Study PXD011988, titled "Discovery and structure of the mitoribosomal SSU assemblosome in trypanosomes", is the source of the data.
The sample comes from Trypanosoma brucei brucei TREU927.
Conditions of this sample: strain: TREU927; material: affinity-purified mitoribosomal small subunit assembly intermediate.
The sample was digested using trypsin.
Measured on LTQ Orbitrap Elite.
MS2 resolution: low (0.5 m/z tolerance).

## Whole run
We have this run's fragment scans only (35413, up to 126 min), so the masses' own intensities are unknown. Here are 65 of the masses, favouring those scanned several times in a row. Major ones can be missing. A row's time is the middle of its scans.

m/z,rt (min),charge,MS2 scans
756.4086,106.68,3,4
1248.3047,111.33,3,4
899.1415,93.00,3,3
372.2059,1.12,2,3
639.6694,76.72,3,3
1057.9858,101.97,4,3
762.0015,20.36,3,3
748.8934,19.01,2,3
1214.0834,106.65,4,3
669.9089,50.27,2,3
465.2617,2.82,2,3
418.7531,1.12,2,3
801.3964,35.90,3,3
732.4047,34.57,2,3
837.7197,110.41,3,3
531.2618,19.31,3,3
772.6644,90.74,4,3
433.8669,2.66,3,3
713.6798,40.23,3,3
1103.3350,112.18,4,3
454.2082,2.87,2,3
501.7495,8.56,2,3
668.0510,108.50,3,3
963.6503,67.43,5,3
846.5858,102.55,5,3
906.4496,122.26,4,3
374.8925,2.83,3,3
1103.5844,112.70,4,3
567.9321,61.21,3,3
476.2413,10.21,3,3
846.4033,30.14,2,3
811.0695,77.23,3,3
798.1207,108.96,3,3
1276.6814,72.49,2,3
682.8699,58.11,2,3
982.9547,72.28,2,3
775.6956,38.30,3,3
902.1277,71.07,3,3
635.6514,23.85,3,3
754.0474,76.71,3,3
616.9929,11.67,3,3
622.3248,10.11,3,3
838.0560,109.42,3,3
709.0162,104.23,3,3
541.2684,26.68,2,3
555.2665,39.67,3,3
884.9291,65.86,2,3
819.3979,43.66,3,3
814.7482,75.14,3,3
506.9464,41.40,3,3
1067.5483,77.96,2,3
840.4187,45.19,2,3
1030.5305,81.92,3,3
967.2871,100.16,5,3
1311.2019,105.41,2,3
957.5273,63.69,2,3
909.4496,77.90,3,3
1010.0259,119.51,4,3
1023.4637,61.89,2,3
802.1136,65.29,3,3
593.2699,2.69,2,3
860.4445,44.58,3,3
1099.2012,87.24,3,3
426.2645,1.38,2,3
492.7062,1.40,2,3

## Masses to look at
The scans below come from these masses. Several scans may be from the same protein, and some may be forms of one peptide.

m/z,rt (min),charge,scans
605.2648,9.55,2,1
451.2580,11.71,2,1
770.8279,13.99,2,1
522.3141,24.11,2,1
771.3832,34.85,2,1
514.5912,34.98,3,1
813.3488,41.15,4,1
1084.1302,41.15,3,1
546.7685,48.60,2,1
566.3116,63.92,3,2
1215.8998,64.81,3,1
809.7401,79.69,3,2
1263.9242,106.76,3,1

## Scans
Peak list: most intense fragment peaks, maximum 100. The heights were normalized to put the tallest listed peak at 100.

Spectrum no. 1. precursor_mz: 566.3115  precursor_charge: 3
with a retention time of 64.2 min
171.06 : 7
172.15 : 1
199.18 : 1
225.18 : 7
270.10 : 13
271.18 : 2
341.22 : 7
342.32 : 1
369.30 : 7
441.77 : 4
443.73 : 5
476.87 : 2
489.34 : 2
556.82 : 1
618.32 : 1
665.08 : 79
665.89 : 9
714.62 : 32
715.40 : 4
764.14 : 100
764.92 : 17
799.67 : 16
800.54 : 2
Identified fragments:
mz,ion
665.08,y11(2+)
443.73,y11(3+)
714.62,y12(2+) +V
764.14,y13(2+) +V
799.67,y14(2+) +A
171.06,b2 +VA
270.10,b3 +V
369.30,b4 +V
341.22,a4
Best match: VAVVPFLDMLNHSVR
Est. probability: 90%
Other candidates: n/a
From: SET domain-containing protein (Tb11.01.5160, Q382I1)

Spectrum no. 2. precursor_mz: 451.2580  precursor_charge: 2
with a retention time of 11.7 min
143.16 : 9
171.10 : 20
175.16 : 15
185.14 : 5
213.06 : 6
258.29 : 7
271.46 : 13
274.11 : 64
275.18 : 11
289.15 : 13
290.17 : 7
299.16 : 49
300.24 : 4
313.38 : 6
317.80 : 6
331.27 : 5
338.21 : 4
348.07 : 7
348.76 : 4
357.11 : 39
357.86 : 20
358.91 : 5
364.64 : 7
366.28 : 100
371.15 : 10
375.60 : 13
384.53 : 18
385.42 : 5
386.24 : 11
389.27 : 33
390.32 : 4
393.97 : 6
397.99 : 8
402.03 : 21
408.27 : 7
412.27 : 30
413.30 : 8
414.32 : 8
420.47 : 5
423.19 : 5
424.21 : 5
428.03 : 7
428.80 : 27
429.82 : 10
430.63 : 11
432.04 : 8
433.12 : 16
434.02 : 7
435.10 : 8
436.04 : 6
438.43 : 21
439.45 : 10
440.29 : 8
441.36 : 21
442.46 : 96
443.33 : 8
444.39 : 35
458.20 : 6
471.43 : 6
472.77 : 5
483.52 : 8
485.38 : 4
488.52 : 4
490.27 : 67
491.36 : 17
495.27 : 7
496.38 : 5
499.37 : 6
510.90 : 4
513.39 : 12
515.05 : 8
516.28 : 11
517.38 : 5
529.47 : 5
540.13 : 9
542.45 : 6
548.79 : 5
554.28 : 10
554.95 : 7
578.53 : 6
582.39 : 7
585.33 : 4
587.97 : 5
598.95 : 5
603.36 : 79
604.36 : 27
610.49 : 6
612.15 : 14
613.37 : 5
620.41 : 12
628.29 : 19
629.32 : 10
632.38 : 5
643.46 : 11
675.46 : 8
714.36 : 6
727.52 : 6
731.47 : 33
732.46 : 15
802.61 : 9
Identified fragments:
mz,ion
175.16,y1 +R
274.11,y2 +V
389.27,y3 +D
490.27,y4 +T
603.36,y5 +L
731.47,y6 +Q
366.28,y6(2+)
171.10,b2 +VA
299.16,b3 +Q
412.27,b4 +L
513.39,b5 +T
628.29,b6 +D
585.33,y5-H2O
714.36,y6-NH3
495.27,b5-H2O
143.16,a2
442.46,p-H2O(2+)
390.32,y3 M+1
413.30,b4 M+1
491.36,y4 M+1
604.36,y5 M+1
629.32,b6 M+1
732.46,y6 M+1
Best match: VAQLTDVR
Est. probability: 99%
Other candidates: n/a
From: SET domain-containing protein (Tb11.01.5160, Q382I1)

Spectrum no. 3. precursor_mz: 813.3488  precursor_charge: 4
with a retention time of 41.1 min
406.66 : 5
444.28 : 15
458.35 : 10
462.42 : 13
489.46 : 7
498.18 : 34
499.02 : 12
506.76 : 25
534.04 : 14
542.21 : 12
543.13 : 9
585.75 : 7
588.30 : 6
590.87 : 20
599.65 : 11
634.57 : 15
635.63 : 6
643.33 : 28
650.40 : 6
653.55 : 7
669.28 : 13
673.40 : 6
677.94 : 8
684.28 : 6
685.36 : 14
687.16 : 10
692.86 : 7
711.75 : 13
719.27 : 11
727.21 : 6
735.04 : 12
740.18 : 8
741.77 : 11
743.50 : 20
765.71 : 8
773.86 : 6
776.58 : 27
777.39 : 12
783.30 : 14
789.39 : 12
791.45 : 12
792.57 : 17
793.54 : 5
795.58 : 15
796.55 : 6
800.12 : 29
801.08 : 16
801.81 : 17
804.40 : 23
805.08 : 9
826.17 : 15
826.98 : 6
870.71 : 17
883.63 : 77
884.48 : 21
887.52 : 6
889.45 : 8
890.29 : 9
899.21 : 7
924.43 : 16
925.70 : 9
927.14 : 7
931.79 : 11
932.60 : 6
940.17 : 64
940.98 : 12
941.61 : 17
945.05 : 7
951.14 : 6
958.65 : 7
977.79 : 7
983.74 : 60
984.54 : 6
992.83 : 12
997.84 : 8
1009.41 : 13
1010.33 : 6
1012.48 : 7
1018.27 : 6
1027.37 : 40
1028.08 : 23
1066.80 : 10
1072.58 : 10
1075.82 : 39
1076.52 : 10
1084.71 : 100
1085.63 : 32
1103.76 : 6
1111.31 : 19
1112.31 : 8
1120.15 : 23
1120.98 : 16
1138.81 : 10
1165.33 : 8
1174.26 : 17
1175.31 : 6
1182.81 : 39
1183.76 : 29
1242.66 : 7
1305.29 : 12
Identified fragments:
mz,ion
458.35,y4
643.33,y6 +GQ
887.52,y8 +PF
958.65,y9 +A
776.58,y14(2+)
826.17,y15(2+) +V
883.63,y16(2+) +D
940.17,y17(2+) +L
983.74,y18(2+) +S
1027.37,y19(2+) +S
1084.71,y20(2+) +D
1120.15,y21(2+) +A
1012.48,b8
506.76,b8(2+)
542.21,b9(2+) +A
743.50,b13(2+)
1182.81,b21(2+)
924.43,b7-NH3
Best match: QMHEWDNAADSSLDVDHPEDAPFGQGPER
Est. probability: 99%
Other candidates: n/a
From: SET domain-containing protein (Tb11.01.5160, Q382I1)

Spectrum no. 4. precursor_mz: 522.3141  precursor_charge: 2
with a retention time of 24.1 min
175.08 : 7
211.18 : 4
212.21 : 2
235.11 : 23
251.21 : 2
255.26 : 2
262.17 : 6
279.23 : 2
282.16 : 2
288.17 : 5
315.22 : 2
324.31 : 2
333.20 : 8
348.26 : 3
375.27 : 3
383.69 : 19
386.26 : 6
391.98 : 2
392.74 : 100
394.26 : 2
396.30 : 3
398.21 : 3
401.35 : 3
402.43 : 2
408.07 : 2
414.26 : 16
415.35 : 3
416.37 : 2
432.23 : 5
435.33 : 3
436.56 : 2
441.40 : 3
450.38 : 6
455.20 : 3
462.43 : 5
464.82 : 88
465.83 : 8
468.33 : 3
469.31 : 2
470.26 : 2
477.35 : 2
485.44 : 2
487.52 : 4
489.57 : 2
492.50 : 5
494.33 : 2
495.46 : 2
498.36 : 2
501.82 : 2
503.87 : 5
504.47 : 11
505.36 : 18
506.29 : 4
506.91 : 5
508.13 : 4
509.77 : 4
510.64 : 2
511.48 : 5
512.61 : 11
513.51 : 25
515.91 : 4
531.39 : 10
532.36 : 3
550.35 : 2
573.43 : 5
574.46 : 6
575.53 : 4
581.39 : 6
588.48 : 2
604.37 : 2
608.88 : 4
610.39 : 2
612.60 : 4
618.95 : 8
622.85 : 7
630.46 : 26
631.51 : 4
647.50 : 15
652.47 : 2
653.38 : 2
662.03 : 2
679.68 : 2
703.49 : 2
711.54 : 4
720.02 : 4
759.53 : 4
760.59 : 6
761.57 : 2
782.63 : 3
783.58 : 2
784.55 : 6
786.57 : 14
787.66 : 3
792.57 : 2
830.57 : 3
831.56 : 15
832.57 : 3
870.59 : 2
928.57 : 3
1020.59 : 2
Identified fragments:
mz,ion
175.08,y1 +R
262.17,y2 +S
333.20,y3 +A
432.23,y4 +V
531.39,y5 +V
630.46,y6 +V
786.57,y8 +GV
414.26,b5
782.63,b9
396.30,b5-H2O
513.51,p-H2O(2+)
532.36,y5 M+1
631.51,y6 M+1
787.66,y8 M+1
Best match: SGIGVVVVASR
Est. probability: 99%
Other candidates: n/a
From: SET domain-containing protein (Tb11.01.5160, Q382I1)

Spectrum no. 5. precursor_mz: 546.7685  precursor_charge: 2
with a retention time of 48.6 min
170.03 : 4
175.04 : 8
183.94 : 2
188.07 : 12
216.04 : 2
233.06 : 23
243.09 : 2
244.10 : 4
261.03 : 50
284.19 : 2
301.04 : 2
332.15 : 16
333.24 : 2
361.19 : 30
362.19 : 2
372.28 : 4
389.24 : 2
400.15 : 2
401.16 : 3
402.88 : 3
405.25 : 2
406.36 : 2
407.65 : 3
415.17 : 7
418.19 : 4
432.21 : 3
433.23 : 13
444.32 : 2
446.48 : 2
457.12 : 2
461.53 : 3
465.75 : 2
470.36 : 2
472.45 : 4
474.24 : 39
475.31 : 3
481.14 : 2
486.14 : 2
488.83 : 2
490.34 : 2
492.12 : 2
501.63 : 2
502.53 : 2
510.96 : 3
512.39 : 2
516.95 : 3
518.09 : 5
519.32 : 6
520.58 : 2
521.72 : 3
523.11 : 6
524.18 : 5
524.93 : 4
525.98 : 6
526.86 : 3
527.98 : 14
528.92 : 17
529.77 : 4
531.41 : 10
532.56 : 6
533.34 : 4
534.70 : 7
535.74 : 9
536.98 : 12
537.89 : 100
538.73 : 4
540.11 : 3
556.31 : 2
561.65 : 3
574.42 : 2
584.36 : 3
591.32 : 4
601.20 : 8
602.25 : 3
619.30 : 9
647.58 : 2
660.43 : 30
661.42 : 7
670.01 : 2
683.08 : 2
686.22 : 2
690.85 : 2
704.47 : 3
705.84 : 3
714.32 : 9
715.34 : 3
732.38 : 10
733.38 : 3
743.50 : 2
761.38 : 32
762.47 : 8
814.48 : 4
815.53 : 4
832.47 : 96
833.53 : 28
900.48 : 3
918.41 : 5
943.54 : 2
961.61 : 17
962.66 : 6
Identified fragments:
mz,ion
361.19,y2 +WR
474.24,y3 +L
660.43,y4 +W
761.38,y5 +T
832.47,y6 +A
961.61,y7 +E
261.03,b2 +ME
332.15,b3 +A
433.23,b4 +T
619.30,b5 +W
732.38,b6 +L
918.41,b7 +W
814.48,y6-H2O
943.54,y7-H2O
243.09,b2-H2O
415.17,b4-H2O
601.20,b5-H2O
714.32,b6-H2O
900.48,b7-H2O
233.06,a2
405.25,a4
591.32,a5
537.89,p-H2O(2+)
362.19,y2 M+1
475.31,y3 M+1
602.25,b5-H2O M+1
661.42,y4 M+1
715.34,b6-H2O M+1
733.38,b6 M+1
762.47,y5 M+1
833.53,y6 M+1
962.66,y7 M+1
Best match: MEATWLWR
Est. probability: 99%
Other candidates: n/a
From: SET domain-containing protein (Tb11.01.5160, Q382I1)

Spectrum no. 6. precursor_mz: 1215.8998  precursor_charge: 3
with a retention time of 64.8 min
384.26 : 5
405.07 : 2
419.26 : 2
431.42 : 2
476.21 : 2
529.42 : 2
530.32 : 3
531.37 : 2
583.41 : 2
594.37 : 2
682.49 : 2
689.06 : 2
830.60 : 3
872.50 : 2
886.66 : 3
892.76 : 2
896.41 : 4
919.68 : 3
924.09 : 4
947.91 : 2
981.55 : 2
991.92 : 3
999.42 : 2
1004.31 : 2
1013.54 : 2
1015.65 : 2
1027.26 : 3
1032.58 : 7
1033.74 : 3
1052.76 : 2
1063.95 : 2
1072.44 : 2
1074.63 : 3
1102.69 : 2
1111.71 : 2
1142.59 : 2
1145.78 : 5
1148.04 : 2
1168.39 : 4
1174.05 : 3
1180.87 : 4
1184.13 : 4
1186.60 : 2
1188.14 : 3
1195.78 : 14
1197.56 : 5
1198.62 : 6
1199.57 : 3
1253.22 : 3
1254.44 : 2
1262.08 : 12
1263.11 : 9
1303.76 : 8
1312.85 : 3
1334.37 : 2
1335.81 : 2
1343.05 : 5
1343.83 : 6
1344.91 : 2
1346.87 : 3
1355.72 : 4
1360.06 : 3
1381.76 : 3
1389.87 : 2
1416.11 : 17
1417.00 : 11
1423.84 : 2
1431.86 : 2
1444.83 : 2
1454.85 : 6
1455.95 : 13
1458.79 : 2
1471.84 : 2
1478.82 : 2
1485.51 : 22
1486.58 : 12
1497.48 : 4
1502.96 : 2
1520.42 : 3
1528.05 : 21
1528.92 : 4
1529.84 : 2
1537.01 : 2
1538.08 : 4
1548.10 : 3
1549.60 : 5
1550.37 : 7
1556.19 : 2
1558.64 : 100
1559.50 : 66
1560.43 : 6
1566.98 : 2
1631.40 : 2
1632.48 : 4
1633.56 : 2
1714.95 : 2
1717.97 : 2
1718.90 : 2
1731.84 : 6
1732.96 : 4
Identified fragments: no assignments
Best match: no peptide assigned

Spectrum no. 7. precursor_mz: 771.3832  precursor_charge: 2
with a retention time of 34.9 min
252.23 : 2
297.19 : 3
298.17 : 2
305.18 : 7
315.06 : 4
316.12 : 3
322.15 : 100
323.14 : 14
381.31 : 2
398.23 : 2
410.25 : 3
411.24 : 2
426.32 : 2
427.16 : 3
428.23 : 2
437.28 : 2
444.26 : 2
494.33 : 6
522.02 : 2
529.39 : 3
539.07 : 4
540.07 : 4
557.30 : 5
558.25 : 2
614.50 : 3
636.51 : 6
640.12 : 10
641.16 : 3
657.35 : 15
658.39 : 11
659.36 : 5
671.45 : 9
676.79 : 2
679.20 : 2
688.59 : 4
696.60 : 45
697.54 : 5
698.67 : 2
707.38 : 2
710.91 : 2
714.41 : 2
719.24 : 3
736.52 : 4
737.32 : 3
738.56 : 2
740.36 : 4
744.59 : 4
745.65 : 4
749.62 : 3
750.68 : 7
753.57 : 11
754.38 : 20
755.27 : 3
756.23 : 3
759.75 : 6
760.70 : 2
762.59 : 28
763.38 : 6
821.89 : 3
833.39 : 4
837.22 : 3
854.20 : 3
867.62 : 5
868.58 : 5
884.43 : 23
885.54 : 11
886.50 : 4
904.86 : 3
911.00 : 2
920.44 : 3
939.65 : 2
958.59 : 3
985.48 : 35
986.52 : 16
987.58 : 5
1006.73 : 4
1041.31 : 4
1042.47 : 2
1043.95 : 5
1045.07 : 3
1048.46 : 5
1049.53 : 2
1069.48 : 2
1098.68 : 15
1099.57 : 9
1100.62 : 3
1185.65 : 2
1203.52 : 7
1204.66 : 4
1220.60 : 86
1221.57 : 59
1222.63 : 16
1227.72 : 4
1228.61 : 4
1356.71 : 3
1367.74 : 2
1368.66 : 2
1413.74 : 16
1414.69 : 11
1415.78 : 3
Identified fragments:
mz,ion
322.15,y2 +FR
437.28,y3 +D
494.33,y4 +G
657.35,y5 +Y
884.43,y7 +LN
985.48,y8 +T
1098.68,y9 +L
1227.72,y10 +E
1356.71,y11 +E
1413.74,y12 +G
444.26,b4
557.30,b5 +L
658.39,b6 +T
885.54,b8 +LN
1220.60,b11 +YGD
1367.74,b12 +F
305.18,y2-NH3
297.19,b3-H2O
426.32,b4-H2O
427.16,b4-NH3
868.58,b8-NH3
1203.52,b11-NH3
529.39,a5
754.38,y6-NH3 or b7-NH3
762.59,p-H2O(2+)
558.25,b5 M+1
659.36,b6 M+1
886.50,b8 M+1
986.52,y8 M+1
1099.57,y9 M+1
1204.66,b11-NH3 M+1
1221.57,b11 M+1
1368.66,b12 M+1
1414.69,y12 M+1
Best match: KGEELTLNYGDFR
Est. probability: 99%
Other candidates: n/a
From: SET domain-containing protein (Tb11.01.5160, Q382I1)

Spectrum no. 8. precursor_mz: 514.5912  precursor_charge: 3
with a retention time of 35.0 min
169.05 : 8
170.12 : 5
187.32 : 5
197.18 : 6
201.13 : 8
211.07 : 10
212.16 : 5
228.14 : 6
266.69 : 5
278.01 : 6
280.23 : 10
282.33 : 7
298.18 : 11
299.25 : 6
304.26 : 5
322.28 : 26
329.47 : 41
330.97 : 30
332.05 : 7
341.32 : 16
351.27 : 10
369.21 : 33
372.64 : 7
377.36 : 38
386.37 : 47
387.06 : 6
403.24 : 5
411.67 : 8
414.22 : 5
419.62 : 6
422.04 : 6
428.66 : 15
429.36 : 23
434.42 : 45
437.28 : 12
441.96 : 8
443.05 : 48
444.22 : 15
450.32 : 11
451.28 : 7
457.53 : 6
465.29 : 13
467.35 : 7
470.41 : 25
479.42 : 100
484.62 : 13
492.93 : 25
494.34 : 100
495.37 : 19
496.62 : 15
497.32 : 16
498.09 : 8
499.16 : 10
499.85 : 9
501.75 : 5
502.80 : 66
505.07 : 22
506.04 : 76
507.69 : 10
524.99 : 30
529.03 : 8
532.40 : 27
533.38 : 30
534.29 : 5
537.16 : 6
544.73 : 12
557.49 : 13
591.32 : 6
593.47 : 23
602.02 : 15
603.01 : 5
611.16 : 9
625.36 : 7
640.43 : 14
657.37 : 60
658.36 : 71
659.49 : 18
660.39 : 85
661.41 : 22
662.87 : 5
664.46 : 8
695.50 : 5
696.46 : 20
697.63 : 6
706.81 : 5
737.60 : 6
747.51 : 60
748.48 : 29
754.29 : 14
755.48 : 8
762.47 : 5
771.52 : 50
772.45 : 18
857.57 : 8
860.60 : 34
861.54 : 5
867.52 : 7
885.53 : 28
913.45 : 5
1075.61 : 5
The same neutral mass as scan 7, in a different charge state and at about the same time. Recurring here: that scan's b5, b6, b8, y2, y3, y4 and y5.
Identified fragments:
mz,ion
322.28,y2 +FR
437.28,y3 +D
494.34,y4 +G
657.37,y5 +Y
443.05,y7(2+) +LN
557.49,b5
658.36,b6 +T
885.53,b8 +LN
524.99,b9(2+) +Y
611.16,b11(2+) +GD
304.26,y2-H2O
298.18,b3-NH3
602.02,b11-H2O(2+)
329.47,y5(2+) or b6(2+)
377.36,b7-H2O(2+) or y6-H2O(2+)
386.37,y6(2+) or b7(2+)
640.43,b6-H2O or y5-NH3
771.52,b7 or y6
495.37,y4 M+1
659.49,b6 M+1
Best match: KGEELTLNYGDFR
Est. probability: 99%
Other candidates: n/a
From: SET domain-containing protein (Tb11.01.5160, Q382I1)

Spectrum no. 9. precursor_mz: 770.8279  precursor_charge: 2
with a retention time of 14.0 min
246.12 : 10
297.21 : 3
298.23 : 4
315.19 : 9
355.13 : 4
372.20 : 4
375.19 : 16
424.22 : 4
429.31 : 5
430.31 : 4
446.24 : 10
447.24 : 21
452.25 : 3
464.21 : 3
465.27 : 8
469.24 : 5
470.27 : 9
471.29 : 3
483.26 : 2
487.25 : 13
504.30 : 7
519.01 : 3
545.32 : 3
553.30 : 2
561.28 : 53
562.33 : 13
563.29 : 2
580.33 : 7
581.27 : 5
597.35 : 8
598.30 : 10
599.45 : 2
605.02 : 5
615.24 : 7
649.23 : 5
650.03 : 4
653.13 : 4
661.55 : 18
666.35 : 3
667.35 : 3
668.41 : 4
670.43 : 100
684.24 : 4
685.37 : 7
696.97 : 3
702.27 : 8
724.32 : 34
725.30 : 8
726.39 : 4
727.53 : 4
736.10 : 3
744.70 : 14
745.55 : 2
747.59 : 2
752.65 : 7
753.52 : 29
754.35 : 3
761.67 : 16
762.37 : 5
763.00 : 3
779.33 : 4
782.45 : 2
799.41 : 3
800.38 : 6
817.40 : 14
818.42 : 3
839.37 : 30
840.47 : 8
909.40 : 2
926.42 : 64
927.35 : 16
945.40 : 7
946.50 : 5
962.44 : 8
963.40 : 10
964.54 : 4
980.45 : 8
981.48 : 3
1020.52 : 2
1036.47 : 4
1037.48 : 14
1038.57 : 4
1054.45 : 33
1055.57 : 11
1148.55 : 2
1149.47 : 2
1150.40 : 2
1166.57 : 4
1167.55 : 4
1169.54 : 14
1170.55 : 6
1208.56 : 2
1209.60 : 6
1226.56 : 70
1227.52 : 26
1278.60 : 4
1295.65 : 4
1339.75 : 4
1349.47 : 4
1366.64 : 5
Identified fragments:
mz,ion
246.12,y2 +AR
375.19,y3 +E
504.30,y4 +E
561.28,y5 +G
724.32,y6 +Y
839.37,y7 +D
926.42,y8 +S
1054.45,y9 +Q
1169.54,y10 +D
1226.56,y11 +G
670.43,y12(2+) +L
315.19,b3 +SNL
372.20,b4 +G
487.25,b5 +D
615.24,b6 +Q
702.27,b7 +S
817.40,b8 +D
980.45,b9 +Y
1037.48,b10 +G
1166.57,b11 +E
1295.65,b12 +E
1366.64,b13 +A
909.40,y8-NH3
1036.47,y9-H2O
1208.56,y11-H2O
661.55,y12-H2O(2+)
297.21,b3-H2O
298.23,b3-NH3
355.13,b4-NH3
469.24,b5-H2O
470.27,b5-NH3
597.35,b6-H2O
598.30,b6-NH3
684.24,b7-H2O
685.37,b7-NH3
799.41,b8-H2O
800.38,b8-NH3
962.44,b9-H2O
963.40,b9-NH3
1148.55,b11-H2O
1149.47,b11-NH3
1278.60,b12-NH3
1349.47,b13-NH3
761.67,p-H2O(2+)
471.29,b5-NH3 M+1
562.33,y5 M+1
599.45,b6-NH3 M+1
725.30,y6 M+1
818.42,b8 M+1
840.47,y7 M+1
927.35,y8 M+1
964.54,b9-NH3 M+1
981.48,b9 M+1
1038.57,b10 M+1
1055.57,y9 M+1
1170.55,y10 M+1
1227.52,y11 M+1
Best match: SNLGDQSDYGEEAR
Est. probability: 99%
Other candidates: n/a
From: SET domain-containing protein (Tb11.01.5160, Q382I1)

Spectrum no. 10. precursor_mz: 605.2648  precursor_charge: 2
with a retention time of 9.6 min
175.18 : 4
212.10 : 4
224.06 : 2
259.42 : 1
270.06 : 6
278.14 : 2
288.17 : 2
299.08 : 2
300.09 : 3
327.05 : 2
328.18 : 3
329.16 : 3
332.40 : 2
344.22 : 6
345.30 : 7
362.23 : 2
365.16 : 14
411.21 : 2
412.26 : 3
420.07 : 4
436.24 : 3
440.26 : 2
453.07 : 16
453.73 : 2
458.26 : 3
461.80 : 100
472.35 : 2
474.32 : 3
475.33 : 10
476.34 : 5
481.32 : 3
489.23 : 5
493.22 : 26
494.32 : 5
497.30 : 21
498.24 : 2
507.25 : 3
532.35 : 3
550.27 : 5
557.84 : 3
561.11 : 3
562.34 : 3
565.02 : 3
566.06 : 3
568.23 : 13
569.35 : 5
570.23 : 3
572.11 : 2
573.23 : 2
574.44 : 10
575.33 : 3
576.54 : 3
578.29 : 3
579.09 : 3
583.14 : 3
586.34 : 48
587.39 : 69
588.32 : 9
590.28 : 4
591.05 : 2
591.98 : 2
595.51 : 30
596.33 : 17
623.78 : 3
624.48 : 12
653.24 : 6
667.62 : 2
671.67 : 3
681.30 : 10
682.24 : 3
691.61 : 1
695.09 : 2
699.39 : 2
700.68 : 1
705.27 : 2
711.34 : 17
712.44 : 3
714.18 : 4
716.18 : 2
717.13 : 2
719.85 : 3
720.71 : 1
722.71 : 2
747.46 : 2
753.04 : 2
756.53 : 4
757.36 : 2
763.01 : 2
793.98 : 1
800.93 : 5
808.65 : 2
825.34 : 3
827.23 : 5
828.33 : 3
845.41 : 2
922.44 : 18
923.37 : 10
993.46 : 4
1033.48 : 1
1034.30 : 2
Identified fragments:
mz,ion
278.14,y2 +MK
365.16,y3 +S
436.24,y4 +A
493.22,y5 +G
624.48,y6 +M
711.34,y7 +S
825.34,y8 +N
922.44,y9 +P
461.80,y9(2+)
993.46,y10 +A
497.30,y10(2+)
288.17,b3 +ESA
586.34,b6 +PNS
845.41,b9 +MGA
475.33,y5-H2O
270.06,b3-H2O
481.32,b5-H2O
568.23,b6-H2O
699.39,b7-H2O
494.32,y5 M+1
712.44,y7 M+1
923.37,y9 M+1
Best match: ESAPNSMGASMK
Est. probability: 99%
Other candidates: n/a
From: 60S ribosomal protein L12, putative (Tb09.211.4550, Q38D53)

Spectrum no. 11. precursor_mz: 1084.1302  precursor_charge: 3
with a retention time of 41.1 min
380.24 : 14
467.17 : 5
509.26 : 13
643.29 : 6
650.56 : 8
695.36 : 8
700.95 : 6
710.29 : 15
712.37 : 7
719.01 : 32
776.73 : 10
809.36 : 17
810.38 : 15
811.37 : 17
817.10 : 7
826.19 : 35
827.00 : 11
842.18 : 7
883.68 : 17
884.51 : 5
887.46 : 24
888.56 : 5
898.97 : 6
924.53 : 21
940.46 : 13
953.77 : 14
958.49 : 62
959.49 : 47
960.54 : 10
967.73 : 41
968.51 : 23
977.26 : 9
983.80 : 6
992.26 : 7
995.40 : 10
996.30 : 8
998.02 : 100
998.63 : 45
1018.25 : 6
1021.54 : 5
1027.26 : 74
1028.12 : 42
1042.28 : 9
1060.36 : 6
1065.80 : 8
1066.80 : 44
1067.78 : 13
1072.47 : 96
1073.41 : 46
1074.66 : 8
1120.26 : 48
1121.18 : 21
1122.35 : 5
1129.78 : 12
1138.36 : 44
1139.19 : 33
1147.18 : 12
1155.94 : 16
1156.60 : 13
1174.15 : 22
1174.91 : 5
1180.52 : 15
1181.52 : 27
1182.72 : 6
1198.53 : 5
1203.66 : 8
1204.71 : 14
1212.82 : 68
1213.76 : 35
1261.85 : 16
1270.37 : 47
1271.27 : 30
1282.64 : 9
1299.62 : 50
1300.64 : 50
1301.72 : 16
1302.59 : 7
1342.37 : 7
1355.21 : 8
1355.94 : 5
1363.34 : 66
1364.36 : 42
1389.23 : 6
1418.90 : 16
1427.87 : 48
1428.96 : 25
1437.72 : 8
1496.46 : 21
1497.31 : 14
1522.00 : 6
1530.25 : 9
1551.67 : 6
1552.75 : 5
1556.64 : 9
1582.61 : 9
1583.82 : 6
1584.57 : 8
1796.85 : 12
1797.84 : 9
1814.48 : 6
Same neutral mass as scan 3, in a different charge state and at about the same time. Shared peaks include scan 3's y8, y9, y14(2+), y15(2+), y16(2+), y18(2+), y19(2+) and y21(2+).
Identified fragments:
mz,ion
887.46,y8
958.49,y9 +A
1299.62,y12 +PED
719.01,y13(2+) +H
1551.67,y14 +D
776.73,y14(2+)
826.19,y15(2+) +V
883.68,y16(2+) +D
983.80,y18(2+) +SL
1027.26,y19(2+) +S
1120.26,y21(2+) +AD
1155.94,y22(2+) +A
1212.82,y23(2+) +N
1270.37,y24(2+) +D
1363.34,y25(2+) +W
1427.87,y26(2+) +E
1496.46,y27(2+) +H
998.02,y27(3+)
712.37,b5
1198.53,b10
1147.18,b20(2+)
1282.64,y12-NH3
817.10,y15-H2O(2+)
1203.66,y23-H2O(2+)
380.24,b3-NH3
509.26,b4-NH3
695.36,b5-NH3
809.36,b6-H2O
995.40,b8-NH3
1180.52,b10-H2O
1181.52,b10-NH3
1582.61,b14-H2O
898.97,b16-H2O(2+)
888.56,y8 M+1
959.49,y9 M+1
996.30,b8-NH3 M+1
1300.64,y12 M+1
1552.75,y14 M+1
Best match: QMHEWDNAADSSLDVDHPEDAPFGQGPER
Est. probability: 99%
Other candidates: n/a
From: SET domain-containing protein (Tb11.01.5160, Q382I1)

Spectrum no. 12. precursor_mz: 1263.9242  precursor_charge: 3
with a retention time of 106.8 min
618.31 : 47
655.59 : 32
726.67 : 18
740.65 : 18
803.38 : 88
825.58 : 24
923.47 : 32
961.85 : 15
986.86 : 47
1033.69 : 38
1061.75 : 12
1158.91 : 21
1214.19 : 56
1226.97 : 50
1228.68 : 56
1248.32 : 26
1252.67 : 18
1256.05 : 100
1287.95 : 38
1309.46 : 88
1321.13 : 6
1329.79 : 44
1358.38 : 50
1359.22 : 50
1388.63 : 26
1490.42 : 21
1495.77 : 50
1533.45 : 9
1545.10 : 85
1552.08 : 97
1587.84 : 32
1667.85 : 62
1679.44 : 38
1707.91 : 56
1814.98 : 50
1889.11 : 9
Identified fragments: no assignments
Best match: no reliable match

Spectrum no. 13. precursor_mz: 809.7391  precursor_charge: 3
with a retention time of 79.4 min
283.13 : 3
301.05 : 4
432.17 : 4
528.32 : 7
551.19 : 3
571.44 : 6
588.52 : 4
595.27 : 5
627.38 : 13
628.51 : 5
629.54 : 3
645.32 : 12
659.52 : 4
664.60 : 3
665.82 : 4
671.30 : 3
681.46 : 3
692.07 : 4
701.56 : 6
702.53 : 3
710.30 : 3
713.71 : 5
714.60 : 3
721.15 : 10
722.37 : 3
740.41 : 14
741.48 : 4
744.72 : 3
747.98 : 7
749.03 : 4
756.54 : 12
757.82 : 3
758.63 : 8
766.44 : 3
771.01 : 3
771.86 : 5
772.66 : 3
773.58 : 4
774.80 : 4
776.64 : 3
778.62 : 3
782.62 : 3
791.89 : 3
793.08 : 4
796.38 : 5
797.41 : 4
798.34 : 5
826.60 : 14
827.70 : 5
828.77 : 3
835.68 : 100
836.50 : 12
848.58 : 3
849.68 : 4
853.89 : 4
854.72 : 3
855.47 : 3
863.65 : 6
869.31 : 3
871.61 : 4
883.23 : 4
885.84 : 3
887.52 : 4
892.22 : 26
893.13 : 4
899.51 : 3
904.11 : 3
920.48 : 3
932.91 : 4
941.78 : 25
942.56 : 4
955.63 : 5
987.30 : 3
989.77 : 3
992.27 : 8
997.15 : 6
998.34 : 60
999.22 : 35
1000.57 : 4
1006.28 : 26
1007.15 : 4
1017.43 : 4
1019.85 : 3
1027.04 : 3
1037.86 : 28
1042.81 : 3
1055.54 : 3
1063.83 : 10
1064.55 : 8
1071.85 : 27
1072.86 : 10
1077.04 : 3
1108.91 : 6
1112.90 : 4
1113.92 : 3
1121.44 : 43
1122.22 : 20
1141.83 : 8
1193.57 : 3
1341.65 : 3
Identified fragments:
mz,ion
1341.65,y12
721.15,y13(2+) +V
756.54,y14(2+) +A
835.68,y16(2+) +GT
892.22,y17(2+) +L
941.78,y18(2+) +V
1006.28,y19(2+) +E
1071.85,y20(2+) +M
1121.44,y21(2+) +V
645.32,b6
758.63,b7 +L
826.60,y16-H2O(2+)
740.41,b7-H2O
741.48,b7-H2O M+1
Best match: SVVMEVLGTAVSIGC(cam)TIDGEHPR
Est. probability: 99%
Other candidates: n/a
From: 60S ribosomal protein L12, putative (Tb09.211.4550, Q38D53)

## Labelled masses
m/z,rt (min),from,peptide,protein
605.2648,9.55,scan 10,ESAPNSMGASMK,"60S ribosomal protein L12, putative (Q38D53)"
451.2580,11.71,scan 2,VAQLTDVR,SET domain-containing protein (Q382I1)
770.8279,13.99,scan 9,SNLGDQSDYGEEAR,SET domain-containing protein (Q382I1)
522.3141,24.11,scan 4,SGIGVVVVASR,SET domain-containing protein (Q382I1)
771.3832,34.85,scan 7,KGEELTLNYGDFR,SET domain-containing protein (Q382I1)
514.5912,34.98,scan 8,KGEELTLNYGDFR,SET domain-containing protein (Q382I1)
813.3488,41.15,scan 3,QMHEWDNAADSSLDVDHPEDAPFGQGPER,SET domain-containing protein (Q382I1)
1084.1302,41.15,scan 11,QMHEWDNAADSSLDVDHPEDAPFGQGPER,SET domain-containing protein (Q382I1)
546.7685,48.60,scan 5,MEATWLWR,SET domain-containing protein (Q382I1)
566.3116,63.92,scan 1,VAVVPFLDMLNHSVR,SET domain-containing protein (Q382I1)
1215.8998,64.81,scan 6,unlabelled,-
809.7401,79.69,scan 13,SVVMEVLGTAVSIGC(cam)TIDGEHPR,"60S ribosomal protein L12, putative (Q38D53)"
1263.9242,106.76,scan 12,unlabelled,-

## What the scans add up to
- Scans 1, 2, 3, 4, 5, 7, 8, 9 and 11: 7 peptides of SET domain-containing protein (Tb11.01.5160, Q382I1). These scans cover residues 388-402, 412-422, 426-438, 469-497, 505-526 and 552-559 of its 601 residues.
- Scans 10 and 13: 2 peptides of 60S ribosomal protein L12, putative (Tb09.211.4550, Q38D53). These scans cover residues 170-204 of its 219 residues.